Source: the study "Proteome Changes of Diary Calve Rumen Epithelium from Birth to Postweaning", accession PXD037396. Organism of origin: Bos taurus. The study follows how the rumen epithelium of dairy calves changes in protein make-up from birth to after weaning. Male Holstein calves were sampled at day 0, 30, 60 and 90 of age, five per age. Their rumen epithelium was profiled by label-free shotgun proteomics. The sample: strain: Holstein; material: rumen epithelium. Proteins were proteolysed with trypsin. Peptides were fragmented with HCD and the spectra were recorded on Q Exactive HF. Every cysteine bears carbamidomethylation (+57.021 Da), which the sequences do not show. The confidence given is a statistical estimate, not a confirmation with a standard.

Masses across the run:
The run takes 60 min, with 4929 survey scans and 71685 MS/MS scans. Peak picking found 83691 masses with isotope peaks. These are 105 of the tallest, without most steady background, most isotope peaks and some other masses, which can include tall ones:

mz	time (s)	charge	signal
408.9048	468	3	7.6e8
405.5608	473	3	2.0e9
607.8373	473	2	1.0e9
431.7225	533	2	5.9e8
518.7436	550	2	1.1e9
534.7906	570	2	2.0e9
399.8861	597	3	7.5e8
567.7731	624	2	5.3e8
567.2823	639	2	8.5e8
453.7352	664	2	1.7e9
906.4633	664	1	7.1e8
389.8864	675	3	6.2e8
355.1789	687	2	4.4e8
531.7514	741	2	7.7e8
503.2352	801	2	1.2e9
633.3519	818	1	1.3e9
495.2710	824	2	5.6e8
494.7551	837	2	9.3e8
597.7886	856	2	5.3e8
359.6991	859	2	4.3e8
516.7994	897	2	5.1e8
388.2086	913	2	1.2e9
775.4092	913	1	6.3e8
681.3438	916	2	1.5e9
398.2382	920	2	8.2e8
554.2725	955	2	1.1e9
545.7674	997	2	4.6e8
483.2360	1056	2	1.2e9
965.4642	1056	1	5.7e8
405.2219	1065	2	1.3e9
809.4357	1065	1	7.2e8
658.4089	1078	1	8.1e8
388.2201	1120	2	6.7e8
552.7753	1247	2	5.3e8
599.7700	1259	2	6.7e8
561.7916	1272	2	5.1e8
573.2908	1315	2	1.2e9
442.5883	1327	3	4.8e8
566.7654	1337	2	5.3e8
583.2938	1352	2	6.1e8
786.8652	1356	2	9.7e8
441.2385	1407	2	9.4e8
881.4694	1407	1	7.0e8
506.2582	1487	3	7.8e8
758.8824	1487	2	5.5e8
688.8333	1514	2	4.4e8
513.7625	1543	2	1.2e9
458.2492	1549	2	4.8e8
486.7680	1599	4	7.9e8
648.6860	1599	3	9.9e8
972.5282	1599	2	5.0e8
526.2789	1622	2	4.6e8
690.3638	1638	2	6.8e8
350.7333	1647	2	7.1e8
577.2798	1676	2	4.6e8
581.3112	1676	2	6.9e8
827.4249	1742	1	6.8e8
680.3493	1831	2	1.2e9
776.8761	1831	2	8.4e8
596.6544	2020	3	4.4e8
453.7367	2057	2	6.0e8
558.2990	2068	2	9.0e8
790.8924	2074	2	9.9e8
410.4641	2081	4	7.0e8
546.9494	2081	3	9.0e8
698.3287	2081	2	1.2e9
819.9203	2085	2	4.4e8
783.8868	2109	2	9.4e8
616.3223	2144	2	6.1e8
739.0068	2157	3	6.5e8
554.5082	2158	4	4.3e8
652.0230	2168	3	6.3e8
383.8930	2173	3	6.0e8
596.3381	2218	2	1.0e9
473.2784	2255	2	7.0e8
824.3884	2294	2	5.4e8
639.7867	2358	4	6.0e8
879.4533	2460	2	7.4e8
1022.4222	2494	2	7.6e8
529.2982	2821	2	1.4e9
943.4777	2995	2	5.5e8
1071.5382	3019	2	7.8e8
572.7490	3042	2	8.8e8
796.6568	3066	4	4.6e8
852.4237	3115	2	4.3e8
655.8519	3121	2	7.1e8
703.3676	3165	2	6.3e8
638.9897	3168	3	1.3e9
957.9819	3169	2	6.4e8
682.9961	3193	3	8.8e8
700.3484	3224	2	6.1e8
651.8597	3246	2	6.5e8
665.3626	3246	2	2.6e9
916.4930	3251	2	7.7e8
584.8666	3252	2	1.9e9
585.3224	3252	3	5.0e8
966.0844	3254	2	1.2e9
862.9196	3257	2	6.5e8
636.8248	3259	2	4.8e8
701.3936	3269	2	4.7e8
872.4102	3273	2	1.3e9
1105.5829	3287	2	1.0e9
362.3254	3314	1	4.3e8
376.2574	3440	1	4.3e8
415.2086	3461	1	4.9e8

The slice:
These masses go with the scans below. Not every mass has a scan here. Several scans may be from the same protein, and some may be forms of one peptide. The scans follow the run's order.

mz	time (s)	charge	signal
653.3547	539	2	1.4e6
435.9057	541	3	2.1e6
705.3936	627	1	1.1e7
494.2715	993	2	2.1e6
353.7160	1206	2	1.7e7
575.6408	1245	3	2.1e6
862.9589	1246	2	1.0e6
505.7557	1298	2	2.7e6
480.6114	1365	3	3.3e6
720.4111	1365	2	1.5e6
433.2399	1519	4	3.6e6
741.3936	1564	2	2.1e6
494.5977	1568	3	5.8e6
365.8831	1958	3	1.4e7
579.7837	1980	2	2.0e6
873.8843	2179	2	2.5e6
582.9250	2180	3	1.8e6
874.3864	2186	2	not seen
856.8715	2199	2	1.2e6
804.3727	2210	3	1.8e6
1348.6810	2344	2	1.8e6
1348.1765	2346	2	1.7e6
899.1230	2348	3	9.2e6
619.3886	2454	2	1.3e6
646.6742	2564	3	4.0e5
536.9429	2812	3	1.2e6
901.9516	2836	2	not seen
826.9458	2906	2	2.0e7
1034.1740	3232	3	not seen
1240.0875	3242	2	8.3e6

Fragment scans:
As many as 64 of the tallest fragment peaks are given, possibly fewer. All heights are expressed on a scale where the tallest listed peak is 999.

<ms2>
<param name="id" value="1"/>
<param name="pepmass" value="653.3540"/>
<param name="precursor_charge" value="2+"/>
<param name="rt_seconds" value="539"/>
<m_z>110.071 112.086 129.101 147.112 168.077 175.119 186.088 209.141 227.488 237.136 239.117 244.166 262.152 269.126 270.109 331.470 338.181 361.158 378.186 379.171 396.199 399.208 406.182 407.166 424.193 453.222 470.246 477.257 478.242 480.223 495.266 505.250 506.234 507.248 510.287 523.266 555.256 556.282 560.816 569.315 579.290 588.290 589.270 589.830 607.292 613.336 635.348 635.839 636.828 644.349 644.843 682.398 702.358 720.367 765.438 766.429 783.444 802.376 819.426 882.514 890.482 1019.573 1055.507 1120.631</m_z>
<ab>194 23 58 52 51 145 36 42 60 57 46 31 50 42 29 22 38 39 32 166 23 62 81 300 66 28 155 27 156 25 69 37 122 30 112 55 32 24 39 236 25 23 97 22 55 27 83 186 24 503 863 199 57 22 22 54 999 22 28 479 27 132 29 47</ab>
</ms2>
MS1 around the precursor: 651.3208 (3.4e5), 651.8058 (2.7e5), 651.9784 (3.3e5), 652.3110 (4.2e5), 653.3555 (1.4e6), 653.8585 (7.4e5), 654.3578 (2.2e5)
Candidate sequences:
1) QGTHVTIVAHSR (confidence 0.99)
Peak identities:
783.444 → y7
644.843 → precursor-NH3^2+
644.349 → precursor-H2O^2+
882.514 → y8
407.166 → b4-NH3
569.315 → y5
682.398 → y6
110.071 → H immonium
470.246 → y4
175.119 → y1
1019.573 → y9
506.234 → b5-NH3
510.287 → y9^2+
406.182 → b4-H2O
495.266 → a5
424.193 → b4
399.208 → y3
237.136 → HV internal
523.266 → b5
766.429 → y7-NH3
168.077 → b2-H2O
262.152 → y2
1120.631 → y10
209.141 → HV-CO internal
269.126 → b3-H2O
560.816 → y10^2+
338.181 → THV internal
505.250 → b5-H2O
186.088 → b2
270.109 → b3-NH3
819.426 → b8-NH3
453.222 → y4-NH3
890.482 → b9-NH3
112.086 → R-NH3 immonium
396.199 → a4
765.438 → y7-H2O
720.367 → b7-NH3

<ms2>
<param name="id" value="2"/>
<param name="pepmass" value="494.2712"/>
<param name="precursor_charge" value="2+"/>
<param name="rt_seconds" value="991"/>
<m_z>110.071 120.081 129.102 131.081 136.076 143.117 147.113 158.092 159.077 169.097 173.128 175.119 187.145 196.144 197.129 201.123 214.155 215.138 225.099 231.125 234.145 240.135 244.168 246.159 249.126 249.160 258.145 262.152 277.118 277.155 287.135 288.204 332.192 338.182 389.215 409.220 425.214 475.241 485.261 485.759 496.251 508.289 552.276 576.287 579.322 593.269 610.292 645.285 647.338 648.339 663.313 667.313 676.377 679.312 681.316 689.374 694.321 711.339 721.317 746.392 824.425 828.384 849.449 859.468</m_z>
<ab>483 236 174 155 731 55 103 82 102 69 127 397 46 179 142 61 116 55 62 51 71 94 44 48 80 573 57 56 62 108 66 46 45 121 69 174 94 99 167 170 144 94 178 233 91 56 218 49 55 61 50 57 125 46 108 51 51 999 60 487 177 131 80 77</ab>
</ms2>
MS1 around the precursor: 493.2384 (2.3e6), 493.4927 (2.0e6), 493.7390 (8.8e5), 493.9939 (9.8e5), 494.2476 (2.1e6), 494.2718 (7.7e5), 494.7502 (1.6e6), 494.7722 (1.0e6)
Candidate sequences:
1) QLGLTHYR (confidence 0.99)
Peak identities:
136.076 → Y immonium
746.392 → y6
110.071 → H immonium
175.119 → y1
576.287 → y4
485.759 → precursor-NH3^2+
485.261 → precursor-H2O^2+
338.182 → y2
214.155 → a2
475.241 → y3
158.092 → y1-NH3
859.468 → y7
689.374 → y5
Likely co-fragmented peptide: KHNNCMASHLTPAVYAR (4+, m/z 493.24): y3 409.220, y4 508.289, y5 579.322, y6 676.377

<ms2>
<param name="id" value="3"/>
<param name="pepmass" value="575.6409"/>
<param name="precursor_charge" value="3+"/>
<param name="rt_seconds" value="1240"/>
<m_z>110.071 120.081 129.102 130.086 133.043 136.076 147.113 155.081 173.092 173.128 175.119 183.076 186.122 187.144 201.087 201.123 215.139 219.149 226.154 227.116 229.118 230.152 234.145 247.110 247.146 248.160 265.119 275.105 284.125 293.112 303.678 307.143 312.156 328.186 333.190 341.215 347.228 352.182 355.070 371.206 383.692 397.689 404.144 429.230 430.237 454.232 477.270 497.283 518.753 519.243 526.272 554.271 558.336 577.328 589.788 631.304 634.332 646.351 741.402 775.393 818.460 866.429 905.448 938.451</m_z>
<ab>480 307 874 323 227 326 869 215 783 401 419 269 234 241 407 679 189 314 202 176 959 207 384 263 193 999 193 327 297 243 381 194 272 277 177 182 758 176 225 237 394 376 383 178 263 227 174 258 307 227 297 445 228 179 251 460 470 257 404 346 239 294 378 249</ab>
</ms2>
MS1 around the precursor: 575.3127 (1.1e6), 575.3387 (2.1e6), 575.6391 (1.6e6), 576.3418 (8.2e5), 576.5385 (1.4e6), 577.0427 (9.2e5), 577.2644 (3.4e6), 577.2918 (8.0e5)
Candidate sequences:
1) SRPVGHCLEAATVLSK (confidence 0.99)
Peak identities:
129.102 → y1-H2O
147.113 → y1
347.228 → y3
110.071 → H immonium
631.304 → b12-H2O^2+
554.271 → b10^2+
234.145 → y2
397.689 → b7^2+
130.086 → y1-NH3
518.753 → b9^2+
497.283 → b5
589.788 → b11^2+
818.460 → y8
133.043 → C(cam) immonium
454.232 → b8^2+
215.139 → y4-NH3^2+
227.116 → b2-NH3

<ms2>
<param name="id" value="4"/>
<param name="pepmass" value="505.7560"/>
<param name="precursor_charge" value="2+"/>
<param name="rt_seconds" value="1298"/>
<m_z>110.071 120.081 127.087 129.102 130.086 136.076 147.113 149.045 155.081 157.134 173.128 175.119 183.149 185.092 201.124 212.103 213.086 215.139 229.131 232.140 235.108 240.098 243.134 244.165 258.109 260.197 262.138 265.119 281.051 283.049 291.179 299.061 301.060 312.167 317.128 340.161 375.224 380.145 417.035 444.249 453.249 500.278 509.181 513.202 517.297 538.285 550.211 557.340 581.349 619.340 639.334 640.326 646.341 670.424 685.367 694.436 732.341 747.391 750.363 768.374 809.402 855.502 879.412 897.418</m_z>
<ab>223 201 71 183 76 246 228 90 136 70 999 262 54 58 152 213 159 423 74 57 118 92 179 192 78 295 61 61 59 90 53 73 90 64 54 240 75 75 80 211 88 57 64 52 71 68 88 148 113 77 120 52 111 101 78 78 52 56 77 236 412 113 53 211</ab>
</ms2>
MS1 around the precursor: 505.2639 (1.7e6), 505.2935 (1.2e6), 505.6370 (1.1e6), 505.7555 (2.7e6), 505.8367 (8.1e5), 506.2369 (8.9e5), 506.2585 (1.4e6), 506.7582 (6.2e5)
Candidate sequences:
1) LEETYDLK (confidence 0.99)
Peak identities:
215.139 → a2
260.197 → y2
136.076 → Y immonium
768.374 → y6
147.113 → y1
897.418 → y7
129.102 → y1-H2O
243.134 → b2
639.334 → y5
750.363 → y6-H2O
130.086 → y1-NH3
375.224 → y3
380.145 → TYD internal
538.285 → y4
879.412 → y7-H2O

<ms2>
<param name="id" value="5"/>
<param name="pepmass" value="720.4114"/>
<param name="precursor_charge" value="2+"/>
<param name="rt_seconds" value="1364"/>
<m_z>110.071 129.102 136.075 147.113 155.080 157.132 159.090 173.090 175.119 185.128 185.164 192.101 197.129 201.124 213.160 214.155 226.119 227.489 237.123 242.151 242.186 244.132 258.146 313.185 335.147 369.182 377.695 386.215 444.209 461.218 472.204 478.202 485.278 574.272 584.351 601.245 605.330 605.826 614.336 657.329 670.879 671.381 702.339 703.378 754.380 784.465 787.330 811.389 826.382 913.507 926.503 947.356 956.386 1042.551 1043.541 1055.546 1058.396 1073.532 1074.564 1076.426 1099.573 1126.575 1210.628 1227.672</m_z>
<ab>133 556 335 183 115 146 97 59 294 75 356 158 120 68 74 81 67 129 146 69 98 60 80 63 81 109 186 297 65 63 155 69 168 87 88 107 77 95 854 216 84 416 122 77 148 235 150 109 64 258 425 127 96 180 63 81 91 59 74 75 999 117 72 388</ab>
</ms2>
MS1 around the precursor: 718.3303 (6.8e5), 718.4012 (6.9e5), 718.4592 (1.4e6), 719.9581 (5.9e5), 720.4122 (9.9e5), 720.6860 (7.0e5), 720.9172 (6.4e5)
Candidate sequences:
1) VIKGEEISVVPNR (confidence 0.99)
Peak identities:
1099.573 → y10
614.336 → y11^2+
671.381 → y6
1227.672 → y11
185.164 → a2
386.215 → y3
175.119 → y1
913.507 → y8
784.465 → y7
1042.551 → y9
485.278 → y4
197.129 → VP internal
242.186 → IK internal
605.826 → y11-NH3^2+
584.351 → y5
670.879 → y12^2+
605.330 → y11-H2O^2+
213.160 → b2
1210.628 → y11-NH3
201.124 → IS internal
444.209 → KGEE internal

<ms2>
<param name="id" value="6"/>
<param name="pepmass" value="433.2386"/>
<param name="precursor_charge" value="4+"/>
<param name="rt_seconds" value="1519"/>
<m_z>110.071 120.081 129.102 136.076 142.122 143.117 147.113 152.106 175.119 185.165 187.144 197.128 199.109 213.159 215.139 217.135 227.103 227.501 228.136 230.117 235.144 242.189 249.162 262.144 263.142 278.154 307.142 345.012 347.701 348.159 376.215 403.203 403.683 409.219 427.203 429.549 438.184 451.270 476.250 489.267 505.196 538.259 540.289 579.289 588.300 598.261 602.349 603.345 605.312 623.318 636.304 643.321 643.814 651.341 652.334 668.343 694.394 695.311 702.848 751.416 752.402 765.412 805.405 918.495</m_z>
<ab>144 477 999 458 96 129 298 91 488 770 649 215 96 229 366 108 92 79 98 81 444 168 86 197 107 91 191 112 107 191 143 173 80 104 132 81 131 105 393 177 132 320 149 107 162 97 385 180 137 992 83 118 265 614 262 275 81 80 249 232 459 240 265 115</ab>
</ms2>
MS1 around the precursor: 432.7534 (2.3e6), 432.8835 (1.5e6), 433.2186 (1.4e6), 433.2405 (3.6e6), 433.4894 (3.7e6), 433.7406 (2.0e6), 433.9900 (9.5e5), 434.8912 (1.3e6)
Candidate sequences:
1) LVLTQEQLHQLHDR (confidence 0.99)
Peak identities:
185.165 → a2
175.119 → y1
668.343 → y5
805.405 → y6
643.814 → y10-NH3^2+
652.334 → y10^2+
702.848 → y11^2+
213.159 → b2
403.203 → y6^2+
588.300 → y9^2+
540.289 → y4
110.071 → H immonium
427.203 → y3
643.321 → y10-H2O^2+
918.495 → y7
579.289 → y9-H2O^2+

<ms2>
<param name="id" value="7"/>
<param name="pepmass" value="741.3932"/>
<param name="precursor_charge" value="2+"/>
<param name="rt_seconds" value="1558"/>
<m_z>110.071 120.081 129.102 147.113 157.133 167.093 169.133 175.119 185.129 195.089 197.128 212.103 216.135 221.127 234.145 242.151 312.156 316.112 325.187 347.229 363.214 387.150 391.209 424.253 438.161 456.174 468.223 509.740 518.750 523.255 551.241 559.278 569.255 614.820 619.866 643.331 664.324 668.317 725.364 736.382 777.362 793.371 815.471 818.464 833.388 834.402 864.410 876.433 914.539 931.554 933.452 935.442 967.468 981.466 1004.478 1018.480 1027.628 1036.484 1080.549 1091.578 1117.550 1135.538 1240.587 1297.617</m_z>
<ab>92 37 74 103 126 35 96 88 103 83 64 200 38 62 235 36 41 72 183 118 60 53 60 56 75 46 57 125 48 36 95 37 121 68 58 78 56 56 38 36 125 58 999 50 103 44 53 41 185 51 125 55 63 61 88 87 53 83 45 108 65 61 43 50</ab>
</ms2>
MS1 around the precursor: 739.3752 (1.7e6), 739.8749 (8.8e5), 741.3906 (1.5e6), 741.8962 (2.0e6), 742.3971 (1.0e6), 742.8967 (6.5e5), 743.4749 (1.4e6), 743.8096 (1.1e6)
Compared with scan 3, this peptide measures about 243.13 Da lighter. Recurring here: scan 3's y1, y2, y3 and y8. Moved by the same mass, divided by the ion's charge: scan 3's b11^2+ to 468.223 (b9^2+ here).
Candidate sequences:
1) PVGHCLEAATVLSK (confidence 0.99)
Peak identities:
234.145 → y2
509.740 → b10-H2O^2+
347.229 → y3
1091.578 → y10
147.113 → y1
169.133 → a2
551.241 → b5
110.071 → H immonium
1018.480 → b10-H2O
1036.484 → b10
643.331 → y12^2+
129.102 → y1-H2O
614.820 → y11^2+
1117.550 → b11-H2O
197.128 → b2
363.214 → a4
391.209 → b4
793.371 → b7
468.223 → b9^2+
664.324 → b6
935.442 → b9
864.410 → b8
931.554 → y9
818.464 → y8
518.750 → b10^2+
216.135 → y2-H2O
559.278 → b11-H2O^2+

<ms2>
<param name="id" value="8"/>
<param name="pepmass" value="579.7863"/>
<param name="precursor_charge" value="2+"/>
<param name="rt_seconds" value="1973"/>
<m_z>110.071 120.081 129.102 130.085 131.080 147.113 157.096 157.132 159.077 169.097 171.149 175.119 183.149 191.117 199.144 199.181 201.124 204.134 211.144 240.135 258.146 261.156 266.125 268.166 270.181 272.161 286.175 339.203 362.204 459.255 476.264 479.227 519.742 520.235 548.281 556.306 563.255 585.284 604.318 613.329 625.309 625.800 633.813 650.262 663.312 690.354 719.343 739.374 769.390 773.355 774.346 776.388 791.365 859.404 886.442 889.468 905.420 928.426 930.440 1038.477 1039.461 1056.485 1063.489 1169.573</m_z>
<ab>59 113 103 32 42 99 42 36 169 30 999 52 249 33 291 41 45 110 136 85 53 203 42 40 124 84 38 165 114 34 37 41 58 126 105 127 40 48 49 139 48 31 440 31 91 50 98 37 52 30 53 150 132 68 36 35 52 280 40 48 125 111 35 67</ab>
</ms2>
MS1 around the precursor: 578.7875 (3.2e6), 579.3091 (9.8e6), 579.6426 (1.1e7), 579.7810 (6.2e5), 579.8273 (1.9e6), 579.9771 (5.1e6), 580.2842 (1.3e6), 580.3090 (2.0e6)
Candidate sequences: unidentified

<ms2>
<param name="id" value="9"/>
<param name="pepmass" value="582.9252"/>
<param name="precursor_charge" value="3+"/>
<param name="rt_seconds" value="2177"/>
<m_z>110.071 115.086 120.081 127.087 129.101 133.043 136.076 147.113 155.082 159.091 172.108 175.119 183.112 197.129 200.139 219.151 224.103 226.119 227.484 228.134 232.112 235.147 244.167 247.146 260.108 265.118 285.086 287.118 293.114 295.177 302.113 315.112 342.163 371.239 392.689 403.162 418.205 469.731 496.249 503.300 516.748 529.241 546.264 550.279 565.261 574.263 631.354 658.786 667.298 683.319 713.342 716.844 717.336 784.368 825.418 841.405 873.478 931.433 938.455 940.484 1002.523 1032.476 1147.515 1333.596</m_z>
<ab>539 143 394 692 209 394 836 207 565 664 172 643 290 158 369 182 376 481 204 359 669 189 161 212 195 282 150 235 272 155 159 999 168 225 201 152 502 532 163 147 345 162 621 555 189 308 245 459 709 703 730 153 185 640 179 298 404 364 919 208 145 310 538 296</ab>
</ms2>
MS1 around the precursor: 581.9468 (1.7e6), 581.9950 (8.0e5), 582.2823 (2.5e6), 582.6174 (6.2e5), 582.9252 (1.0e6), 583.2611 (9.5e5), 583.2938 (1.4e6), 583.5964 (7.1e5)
Candidate sequences:
1) GPCVWDTFTHQGGER (confidence 0.99)
Peak identities:
315.112 → b3
667.298 → y11^2+
683.319 → y6
127.087 → a2
232.112 → CV-CO internal
159.091 → W immonium
175.119 → y1
784.368 → y7
546.264 → y5
155.082 → b2
110.071 → H immonium
1147.515 → y10
418.205 → y4
658.786 → y11-NH3^2+
133.043 → C(cam) immonium
120.081 → F immonium
931.433 → y8
516.748 → y9^2+
1032.476 → y9
574.263 → y10^2+
1333.596 → y11
265.118 → y5-NH3^2+
287.118 → a3
392.689 → y7^2+
260.108 → CV internal
565.261 → y10-H2O^2+
342.163 → y6^2+
529.241 → y5-NH3
302.113 → WD internal
716.844 → y12^2+
403.162 → WDT internal

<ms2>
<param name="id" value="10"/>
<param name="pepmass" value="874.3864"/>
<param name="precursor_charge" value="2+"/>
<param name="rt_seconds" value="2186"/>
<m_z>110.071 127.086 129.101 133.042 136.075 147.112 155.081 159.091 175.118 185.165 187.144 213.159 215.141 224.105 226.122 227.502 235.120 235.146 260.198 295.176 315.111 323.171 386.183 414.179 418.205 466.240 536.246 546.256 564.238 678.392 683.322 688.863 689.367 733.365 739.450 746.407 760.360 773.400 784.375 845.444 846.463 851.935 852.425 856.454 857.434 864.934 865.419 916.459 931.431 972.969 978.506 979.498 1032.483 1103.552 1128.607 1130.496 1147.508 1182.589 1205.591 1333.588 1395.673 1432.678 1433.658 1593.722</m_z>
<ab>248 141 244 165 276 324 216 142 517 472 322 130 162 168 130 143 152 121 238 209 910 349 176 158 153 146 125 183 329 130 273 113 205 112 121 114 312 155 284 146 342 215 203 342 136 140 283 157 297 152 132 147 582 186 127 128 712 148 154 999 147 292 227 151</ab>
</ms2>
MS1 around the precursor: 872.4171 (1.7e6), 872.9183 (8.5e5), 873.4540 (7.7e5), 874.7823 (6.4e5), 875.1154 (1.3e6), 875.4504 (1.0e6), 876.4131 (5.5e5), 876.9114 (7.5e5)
Candidate sequences:
1) GPCVWDTFTHQGGER via the M+1 peak (confidence 0.99)
Peak identities:
1333.588 → y11
315.111 → b3
1147.508 → y10
1032.483 → y9
175.118 → y1
931.431 → y8
784.375 → y7
683.322 → y6
110.071 → H immonium
155.081 → b2
546.256 → y5
386.183 → a4
133.042 → C(cam) immonium
414.179 → b4
418.205 → y4
159.091 → W immonium
127.086 → a2
1130.496 → y10-NH3

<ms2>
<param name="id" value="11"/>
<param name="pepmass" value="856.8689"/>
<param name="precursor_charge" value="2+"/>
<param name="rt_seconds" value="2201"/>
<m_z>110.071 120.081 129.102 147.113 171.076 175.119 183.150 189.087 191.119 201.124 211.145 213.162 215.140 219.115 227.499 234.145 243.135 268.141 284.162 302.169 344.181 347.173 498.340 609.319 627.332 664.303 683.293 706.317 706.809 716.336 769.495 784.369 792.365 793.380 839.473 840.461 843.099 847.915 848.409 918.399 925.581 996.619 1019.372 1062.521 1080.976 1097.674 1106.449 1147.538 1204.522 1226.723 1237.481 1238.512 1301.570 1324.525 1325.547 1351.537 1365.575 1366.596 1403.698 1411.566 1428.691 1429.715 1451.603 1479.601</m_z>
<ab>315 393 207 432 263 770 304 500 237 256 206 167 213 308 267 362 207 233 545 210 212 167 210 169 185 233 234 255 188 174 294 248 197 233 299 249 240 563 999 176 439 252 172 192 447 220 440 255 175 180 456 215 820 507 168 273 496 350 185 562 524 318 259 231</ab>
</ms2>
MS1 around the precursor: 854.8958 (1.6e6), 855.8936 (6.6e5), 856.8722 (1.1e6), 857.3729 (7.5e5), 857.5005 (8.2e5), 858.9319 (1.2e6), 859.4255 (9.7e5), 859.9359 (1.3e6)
Candidate sequences:
1) STLSSMGMSDAFNQSK plus a sodium ion in place of a proton (+21.982 Da), site not determined (confidence 0.90)
Peak identities:
1411.566 → y13
284.162 → b3-H2O
1324.525 → y12
189.087 → b2
1237.481 → b12
1106.449 → y10
147.113 → y1
120.081 → F immonium
234.145 → y2
1351.537 → b13
171.076 → b2-H2O
664.303 → b7
1479.601 → b14
302.169 → b3
129.102 → y1-H2O
918.399 → y8
1019.372 → b10

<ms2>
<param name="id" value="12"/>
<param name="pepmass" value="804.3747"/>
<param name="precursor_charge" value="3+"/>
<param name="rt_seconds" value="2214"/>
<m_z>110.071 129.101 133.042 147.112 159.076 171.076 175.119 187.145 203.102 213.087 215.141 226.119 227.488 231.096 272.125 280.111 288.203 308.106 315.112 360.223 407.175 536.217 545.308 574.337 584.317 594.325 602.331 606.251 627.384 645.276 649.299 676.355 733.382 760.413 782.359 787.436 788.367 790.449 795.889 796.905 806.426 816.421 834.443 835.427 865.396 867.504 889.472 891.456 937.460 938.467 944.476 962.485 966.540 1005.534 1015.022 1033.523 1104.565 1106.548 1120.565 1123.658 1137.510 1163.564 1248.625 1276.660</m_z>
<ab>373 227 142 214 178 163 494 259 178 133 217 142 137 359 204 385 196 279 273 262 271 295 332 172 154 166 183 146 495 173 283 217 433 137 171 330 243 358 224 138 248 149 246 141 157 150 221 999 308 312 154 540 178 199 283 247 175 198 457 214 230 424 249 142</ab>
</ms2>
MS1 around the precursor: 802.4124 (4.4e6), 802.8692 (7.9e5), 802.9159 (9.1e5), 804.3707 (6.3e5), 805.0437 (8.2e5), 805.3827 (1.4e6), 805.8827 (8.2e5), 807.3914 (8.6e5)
Candidate sequences:
1) CFVEINEQGTEAAAGTGSEVSVR (confidence 0.99)
Peak identities:
891.456 → y9
962.485 → y10
175.119 → y1
733.382 → y7
280.111 → a2
938.467 → y19^2+
536.217 → b4
649.299 → b5
308.106 → b2
407.175 → b3
1033.523 → y11
676.355 → y6
272.125 → EAA internal
1104.565 → y12
944.476 → y10-H2O
816.421 → y8-H2O
133.042 → a1

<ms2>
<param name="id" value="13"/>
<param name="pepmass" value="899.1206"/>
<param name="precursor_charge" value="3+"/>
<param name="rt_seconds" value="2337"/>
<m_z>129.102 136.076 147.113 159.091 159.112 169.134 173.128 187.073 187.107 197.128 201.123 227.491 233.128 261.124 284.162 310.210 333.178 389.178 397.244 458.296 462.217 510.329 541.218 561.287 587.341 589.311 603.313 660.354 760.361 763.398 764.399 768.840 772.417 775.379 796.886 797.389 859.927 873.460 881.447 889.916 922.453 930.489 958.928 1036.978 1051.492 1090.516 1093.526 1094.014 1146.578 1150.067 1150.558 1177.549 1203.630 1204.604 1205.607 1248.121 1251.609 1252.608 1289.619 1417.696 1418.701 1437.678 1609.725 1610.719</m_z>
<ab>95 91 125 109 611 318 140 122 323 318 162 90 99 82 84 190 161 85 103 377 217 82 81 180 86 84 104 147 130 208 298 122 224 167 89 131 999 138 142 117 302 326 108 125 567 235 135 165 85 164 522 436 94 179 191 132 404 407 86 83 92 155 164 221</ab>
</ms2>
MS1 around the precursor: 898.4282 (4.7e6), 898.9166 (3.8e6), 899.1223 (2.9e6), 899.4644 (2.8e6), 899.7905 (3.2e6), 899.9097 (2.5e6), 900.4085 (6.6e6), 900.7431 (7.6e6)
Candidate sequences:
1) LSPVILGVHGGSQCLSCGTGQEPTLK (confidence 0.99)
Peak identities:
1177.549 → y11
458.296 → y4
930.489 → y9
1090.516 → y10
772.417 → y7
310.210 → PVI internal
1150.067 → y22^2+
201.123 → b2
173.128 → a2
873.460 → y8
1093.526 → y21^2+
1248.121 → y24^2+
147.113 → y1
1036.978 → y20^2+
958.928 → y18^2+
397.244 → b4
129.102 → y1-H2O
587.341 → y5
284.162 → SPV internal
510.329 → b5
Likely co-fragmented peptide: SVGDGETVEFDVVEGEK (2+, m/z 898.41): b2 187.107, y3 333.178, y4 462.217, y5 561.287, y6 660.354, y7 775.379, y8 922.453, y9 1051.492, y10 1150.558, y11 1251.609, y13 1437.678, y15 1609.725

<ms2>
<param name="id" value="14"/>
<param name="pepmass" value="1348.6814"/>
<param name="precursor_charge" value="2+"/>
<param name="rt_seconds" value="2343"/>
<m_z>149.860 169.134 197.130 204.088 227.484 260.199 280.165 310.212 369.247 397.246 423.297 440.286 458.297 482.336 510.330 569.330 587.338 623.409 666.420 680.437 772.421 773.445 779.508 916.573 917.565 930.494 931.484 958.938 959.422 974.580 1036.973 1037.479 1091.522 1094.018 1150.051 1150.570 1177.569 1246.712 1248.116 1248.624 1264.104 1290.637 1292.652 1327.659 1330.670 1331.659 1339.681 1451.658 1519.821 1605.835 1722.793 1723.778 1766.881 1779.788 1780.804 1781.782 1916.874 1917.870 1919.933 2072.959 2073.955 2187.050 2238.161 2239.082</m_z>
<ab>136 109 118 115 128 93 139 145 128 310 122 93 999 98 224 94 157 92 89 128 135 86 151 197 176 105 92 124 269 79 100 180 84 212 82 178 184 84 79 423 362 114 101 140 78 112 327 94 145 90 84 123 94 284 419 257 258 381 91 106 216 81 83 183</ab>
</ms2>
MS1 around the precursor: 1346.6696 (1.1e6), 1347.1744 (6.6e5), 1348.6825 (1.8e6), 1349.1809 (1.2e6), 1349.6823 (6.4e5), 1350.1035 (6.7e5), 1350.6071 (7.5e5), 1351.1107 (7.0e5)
Against scan 13, this peptide measures about 1.01 Da heavier. The peaks in common include scan 13's b4, b5, y4, y5, y7, y9 and y11. Shifted by that mass, divided by the ion's charge: scan 13's y18^2+ to 959.422, y20^2+ to 1037.479, y21^2+ to 1094.018, y22^2+ to 1150.570, y24^2+ to 1248.624.
Candidate sequences:
1) LSPVILGVHGGSQ[+0.9840]CLSCGTGQEPTLK (confidence 0.70)
Peak identities:
458.297 → y4
1248.624 → y24^2+
1780.804 → y17
1917.870 → y18
1339.681 → precursor-H2O^2+
397.246 → b4
959.422 → y18^2+
510.330 → b5
2073.955 → y20
1094.018 → y21^2+
916.573 → b9
1177.569 → y11
2239.082 → b22
1037.479 → y20^2+
1150.570 → y22^2+
587.338 → y5
779.508 → b8
1519.821 → b15
280.165 → b3-H2O
772.421 → y7
680.437 → b7
1723.778 → y16
423.297 → PVIL internal
197.130 → PV internal
1290.637 → y12
169.134 → PV-CO internal
930.494 → y9
482.336 → a5
569.330 → y5-H2O
1766.881 → b17
260.199 → y2
440.286 → y4-H2O
623.409 → b6
1246.712 → b13
2187.050 → y21

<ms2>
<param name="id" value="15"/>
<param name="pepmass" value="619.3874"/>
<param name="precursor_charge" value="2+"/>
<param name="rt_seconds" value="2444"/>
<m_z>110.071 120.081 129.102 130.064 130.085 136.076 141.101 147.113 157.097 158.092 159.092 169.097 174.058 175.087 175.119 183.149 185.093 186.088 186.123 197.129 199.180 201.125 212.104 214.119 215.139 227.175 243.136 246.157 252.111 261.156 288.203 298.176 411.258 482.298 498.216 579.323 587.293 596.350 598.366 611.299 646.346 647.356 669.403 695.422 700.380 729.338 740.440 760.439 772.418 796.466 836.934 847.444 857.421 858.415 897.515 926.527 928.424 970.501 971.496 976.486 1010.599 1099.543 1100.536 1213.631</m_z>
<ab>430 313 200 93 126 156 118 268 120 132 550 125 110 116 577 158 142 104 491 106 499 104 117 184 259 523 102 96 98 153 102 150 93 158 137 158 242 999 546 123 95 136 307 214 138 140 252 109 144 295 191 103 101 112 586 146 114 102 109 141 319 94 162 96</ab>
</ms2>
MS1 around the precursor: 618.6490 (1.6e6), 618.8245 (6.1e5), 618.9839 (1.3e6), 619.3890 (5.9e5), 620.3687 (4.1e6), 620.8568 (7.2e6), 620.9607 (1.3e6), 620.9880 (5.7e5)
Candidate sequences: no reliable match

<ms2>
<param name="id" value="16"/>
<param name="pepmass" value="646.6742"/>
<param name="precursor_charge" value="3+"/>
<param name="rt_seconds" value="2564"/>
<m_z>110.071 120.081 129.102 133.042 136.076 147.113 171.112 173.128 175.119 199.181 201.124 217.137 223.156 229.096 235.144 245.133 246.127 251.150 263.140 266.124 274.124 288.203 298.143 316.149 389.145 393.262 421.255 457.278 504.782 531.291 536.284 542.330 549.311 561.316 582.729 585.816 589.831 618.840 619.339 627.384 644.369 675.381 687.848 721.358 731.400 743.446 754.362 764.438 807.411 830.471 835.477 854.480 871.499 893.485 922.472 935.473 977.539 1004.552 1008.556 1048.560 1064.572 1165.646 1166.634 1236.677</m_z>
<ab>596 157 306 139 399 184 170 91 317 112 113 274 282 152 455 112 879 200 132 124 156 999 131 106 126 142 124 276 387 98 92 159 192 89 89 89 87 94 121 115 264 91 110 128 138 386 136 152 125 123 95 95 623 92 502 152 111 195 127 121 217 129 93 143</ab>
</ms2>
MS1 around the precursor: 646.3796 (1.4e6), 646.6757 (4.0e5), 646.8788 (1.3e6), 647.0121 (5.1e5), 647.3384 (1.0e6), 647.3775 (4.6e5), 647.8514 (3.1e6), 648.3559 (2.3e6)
Candidate sequences:
1) CLDSILATTQAHGLPNVK (confidence 0.99)
Peak identities:
246.127 → a2
110.071 → H immonium
129.102 → y1-H2O
457.278 → y4
1064.572 → y10
147.113 → y1
274.124 → b2
764.438 → y7
1236.677 → y12
133.042 → a1
1165.646 → y11
389.145 → b3
266.124 → AHG internal
619.339 → y12^2+ 13C
627.384 → y6
316.149 → LDS internal
835.477 → y8
618.840 → y12^2+
675.381 → y13^2+

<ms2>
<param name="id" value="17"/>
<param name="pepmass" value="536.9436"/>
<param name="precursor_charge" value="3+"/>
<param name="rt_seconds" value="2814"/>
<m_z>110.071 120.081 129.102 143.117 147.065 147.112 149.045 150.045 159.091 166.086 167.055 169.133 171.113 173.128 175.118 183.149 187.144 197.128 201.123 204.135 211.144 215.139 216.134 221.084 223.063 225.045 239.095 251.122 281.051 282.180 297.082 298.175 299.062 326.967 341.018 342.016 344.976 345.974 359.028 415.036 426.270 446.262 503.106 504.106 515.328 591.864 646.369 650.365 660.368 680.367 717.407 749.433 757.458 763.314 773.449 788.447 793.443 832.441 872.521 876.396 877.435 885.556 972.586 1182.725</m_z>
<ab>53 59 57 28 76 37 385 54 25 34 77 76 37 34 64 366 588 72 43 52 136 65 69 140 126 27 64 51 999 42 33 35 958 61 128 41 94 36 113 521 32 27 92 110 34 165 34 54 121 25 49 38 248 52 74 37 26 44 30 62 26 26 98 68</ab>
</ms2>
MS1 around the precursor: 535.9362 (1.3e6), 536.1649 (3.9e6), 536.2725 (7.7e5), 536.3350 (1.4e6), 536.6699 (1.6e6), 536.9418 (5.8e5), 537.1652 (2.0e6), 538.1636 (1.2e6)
Candidate sequences:
1) GTTAAQMAQVLQFSR (confidence 0.60)
Peak identities:
175.118 → y1
120.081 → F immonium
650.365 → y5
749.433 → y6
Likely co-fragmented peptide: TIPIPISKPPVFIGK (3+, m/z 536.34): y1 147.112, y2 204.135, b2 215.139, y7 757.458, y8 885.556, y9 972.586, y11 1182.725

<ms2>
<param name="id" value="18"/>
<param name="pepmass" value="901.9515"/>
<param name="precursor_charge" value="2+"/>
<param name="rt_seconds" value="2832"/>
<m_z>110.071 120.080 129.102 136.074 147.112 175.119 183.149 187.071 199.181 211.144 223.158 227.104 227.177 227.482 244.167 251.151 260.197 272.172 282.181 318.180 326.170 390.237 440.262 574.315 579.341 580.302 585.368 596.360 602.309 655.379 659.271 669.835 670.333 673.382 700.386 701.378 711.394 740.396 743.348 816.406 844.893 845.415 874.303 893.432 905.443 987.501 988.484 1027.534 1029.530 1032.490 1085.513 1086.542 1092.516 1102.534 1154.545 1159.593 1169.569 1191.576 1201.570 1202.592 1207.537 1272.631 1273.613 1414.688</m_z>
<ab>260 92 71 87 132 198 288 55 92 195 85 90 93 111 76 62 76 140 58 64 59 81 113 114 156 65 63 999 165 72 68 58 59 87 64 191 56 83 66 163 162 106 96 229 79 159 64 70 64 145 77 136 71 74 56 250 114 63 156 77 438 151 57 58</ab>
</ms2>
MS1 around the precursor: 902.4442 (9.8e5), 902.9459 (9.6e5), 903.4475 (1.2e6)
Candidate sequences:
1) FGLFHVDFEDPARPR (confidence 0.99)
Peak identities:
596.360 → y5
1207.537 → b10
110.071 → H immonium
893.432 → precursor-NH3^2+
175.119 → y1
701.378 → b6
602.309 → b5
816.406 → b7
987.501 → y8
579.341 → y5-NH3
272.172 → y2
574.315 → a5
120.080 → F immonium
673.382 → a6
1085.513 → y9-NH3
1102.534 → y9
1092.516 → b9
318.180 → b3
670.333 → y11^2+ 13C
669.835 → y11^2+
711.394 → y6

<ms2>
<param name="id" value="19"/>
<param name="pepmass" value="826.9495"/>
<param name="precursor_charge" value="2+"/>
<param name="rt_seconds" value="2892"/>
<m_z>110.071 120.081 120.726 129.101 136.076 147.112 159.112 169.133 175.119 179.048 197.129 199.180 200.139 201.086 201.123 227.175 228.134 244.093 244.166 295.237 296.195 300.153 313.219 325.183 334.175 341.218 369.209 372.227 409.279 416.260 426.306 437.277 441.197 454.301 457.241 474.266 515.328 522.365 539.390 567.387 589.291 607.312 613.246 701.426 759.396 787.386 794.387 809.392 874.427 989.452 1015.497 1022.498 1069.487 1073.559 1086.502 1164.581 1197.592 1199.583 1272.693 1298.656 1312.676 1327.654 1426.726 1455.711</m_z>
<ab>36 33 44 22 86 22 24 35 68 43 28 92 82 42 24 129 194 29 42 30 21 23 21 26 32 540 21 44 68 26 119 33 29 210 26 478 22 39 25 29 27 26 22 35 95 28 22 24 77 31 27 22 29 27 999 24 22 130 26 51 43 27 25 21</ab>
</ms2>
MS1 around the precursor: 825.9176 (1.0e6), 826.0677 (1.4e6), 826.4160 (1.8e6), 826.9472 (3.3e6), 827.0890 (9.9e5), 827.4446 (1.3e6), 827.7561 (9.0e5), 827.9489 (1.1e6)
Candidate sequences:
1) ILNLLPDDAVDPTTR (confidence 0.99)
Peak identities:
1086.502 → y10
341.218 → b3
474.266 → y4
454.301 → b4
228.134 → LN internal
1199.583 → y11
227.175 → b2
426.306 → a4
759.396 → y7
199.180 → a2
200.139 → LN-CO internal
874.427 → y8
175.119 → y1
1312.676 → y12
437.277 → b4-NH3
989.452 → y9
567.387 → b5
1069.487 → y10-NH3
441.197 → LPDD internal
589.291 → y5
457.241 → y4-NH3
1426.726 → y13
539.390 → a5
300.153 → PTT internal
613.246 → PDDAVD internal
313.219 → a3

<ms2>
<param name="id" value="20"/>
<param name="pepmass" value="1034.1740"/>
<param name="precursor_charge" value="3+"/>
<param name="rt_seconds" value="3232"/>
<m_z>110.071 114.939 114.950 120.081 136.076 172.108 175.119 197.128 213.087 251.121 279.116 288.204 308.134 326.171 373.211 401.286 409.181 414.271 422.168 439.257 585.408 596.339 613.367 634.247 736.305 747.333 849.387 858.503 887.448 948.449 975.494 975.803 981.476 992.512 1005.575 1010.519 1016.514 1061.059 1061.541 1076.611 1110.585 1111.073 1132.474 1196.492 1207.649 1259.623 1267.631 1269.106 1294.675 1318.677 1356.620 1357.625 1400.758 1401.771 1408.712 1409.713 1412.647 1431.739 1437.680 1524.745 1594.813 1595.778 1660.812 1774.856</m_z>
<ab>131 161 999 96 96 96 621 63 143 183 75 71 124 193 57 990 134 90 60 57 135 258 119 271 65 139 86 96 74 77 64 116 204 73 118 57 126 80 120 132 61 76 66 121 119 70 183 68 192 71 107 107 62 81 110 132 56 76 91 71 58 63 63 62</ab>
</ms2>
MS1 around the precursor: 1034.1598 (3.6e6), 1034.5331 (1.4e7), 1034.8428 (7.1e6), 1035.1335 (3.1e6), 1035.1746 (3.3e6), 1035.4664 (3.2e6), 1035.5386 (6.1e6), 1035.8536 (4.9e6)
Candidate sequences:
1) ASPGHTPGCVTFVLNDHSM[+15.9949]AFTGDALLIR (confidence 0.90)
Peak identities:
401.286 → y3
175.119 → y1
981.476 → y27^3+
585.408 → y5
1076.611 → y10
110.071 → H immonium
1005.575 → y9
858.503 → y8
120.081 → F immonium
288.204 → y2

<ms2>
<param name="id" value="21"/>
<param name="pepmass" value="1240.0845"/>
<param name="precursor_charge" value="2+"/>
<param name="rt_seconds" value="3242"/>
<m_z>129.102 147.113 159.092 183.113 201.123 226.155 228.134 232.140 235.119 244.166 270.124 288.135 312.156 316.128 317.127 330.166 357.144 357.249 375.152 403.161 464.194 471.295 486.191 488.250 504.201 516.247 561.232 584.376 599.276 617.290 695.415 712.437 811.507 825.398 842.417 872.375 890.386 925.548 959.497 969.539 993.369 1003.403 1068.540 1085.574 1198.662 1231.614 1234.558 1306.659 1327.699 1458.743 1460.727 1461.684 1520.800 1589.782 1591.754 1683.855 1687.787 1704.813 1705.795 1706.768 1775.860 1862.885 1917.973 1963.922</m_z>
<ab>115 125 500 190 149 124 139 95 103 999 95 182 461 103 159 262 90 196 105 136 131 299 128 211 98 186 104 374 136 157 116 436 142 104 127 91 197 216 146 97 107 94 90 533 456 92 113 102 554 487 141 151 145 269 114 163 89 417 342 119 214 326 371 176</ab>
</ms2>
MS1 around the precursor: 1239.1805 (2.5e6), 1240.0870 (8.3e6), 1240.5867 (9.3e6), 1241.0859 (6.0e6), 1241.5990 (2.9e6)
Candidate sequences:
1) LSEWTSADMMELCNVQLNLPK (confidence 0.99)
Peak identities:
244.166 → y2
1327.699 → y11
1085.574 → y9
159.092 → W immonium
1458.743 → y12
312.156 → b3-H2O
1198.662 → y10
712.437 → y6
1704.813 → y14
584.376 → y5
1862.885 → y16
471.295 → y4
1589.782 → y13
330.166 → b3
925.548 → y8
1775.860 → y15
488.250 → a4
890.386 → b8
357.249 → y3
183.113 → b2-H2O
516.247 → b4
288.135 → WT internal
1963.922 → y17
617.290 → b5
201.123 → b2
811.507 → y7
228.134 → VQ internal
403.161 → SEW internal
599.276 → b5-H2O
147.113 → y1
226.155 → y2-H2O
695.415 → y6-NH3
129.102 → y1-H2O
375.152 → TSAD internal
316.128 → EW internal
270.124 → WT-H2O internal
872.375 → b8-H2O
1068.540 → y9-NH3
1687.787 → y14-NH3

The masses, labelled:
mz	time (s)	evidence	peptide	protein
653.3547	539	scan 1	QGTHVTIVAHSR	PDHB
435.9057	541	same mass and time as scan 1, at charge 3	QGTHVTIVAHSR	PDHB
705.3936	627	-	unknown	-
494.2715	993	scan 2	QLGLTHYR	GBA3
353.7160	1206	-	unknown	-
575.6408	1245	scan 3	SRPVGHCLEAATVLSK	PDHB
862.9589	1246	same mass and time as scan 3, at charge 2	SRPVGHCLEAATVLSK	PDHB
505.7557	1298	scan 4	LEETYDLK	SERPINB10
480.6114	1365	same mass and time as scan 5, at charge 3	VIKGEEISVVPNR	IL1F5
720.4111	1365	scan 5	VIKGEEISVVPNR	IL1F5
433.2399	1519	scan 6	LVLTQEQLHQLHDR	DCTN1
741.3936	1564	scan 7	PVGHCLEAATVLSK	PDHB
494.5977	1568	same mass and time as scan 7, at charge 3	PVGHCLEAATVLSK	PDHB
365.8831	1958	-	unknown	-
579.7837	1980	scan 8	unknown	-
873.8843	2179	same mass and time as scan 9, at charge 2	GPCVWDTFTHQGGER	GBA3
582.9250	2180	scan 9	GPCVWDTFTHQGGER	GBA3
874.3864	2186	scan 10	GPCVWDTFTHQGGER via the M+1 peak	GBA3
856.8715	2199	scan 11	STLSSMGMSDAFNQSK with a sodium ion in place of a proton (+21.982 Da) (unlocalised)	SERPINB10
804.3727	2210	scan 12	CFVEINEQGTEAAAGTGSEVSVR	SERPINB10
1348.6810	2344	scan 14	LSPVILGVHGGSQ[+0.9840]CLSCGTGQEPTLK (uncertain)	IL1F5, if the peptide is right
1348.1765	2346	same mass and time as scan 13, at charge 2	LSPVILGVHGGSQCLSCGTGQEPTLK	IL1F5
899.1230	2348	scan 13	LSPVILGVHGGSQCLSCGTGQEPTLK	IL1F5
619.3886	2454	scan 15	unknown	-
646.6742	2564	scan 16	CLDSILATTQAHGLPNVK	METTL26
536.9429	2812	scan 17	GTTAAQMAQVLQFSR (uncertain)	SERPINB10, if the peptide is right
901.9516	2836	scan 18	FGLFHVDFEDPARPR	GBA3
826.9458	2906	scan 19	ILNLLPDDAVDPTTR	SERPINB10
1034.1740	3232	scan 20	ASPGHTPGCVTFVLNDHSM[+15.9949]AFTGDALLIR	ETHE1
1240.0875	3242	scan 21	LSEWTSADMMELCNVQLNLPK	SERPINB10

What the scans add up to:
- Scans 1, 3 and 7: 3 peptides of Pyruvate dehydrogenase E1 component subunit beta, mitochondrial (PDHB, P11966). These scans cover residues 233-258 of its 359 residues.
- Scans 2, 9, 10 and 18: 3 peptides of Cytosolic beta-glucosidase (GBA3, A0A3Q1M378). These scans cover residues 28-42, 68-75 and 472-486 of its 508 residues.
- Scans 4, 11, 12, 19 and 21: 5 peptides of Serpin B10 (SERPINB10, A5PJK0). These scans cover residues 166-180, 273-293, 296-319 and 340-362 of its 397 residues. Scan 17 may belong here too.
- Scans 5 and 13: 2 peptides of Interleukin-1 (IL1F5, Q0VC52). These scans cover residues 36-48 and 54-79 of its 155 residues. Scan 14 may belong here too.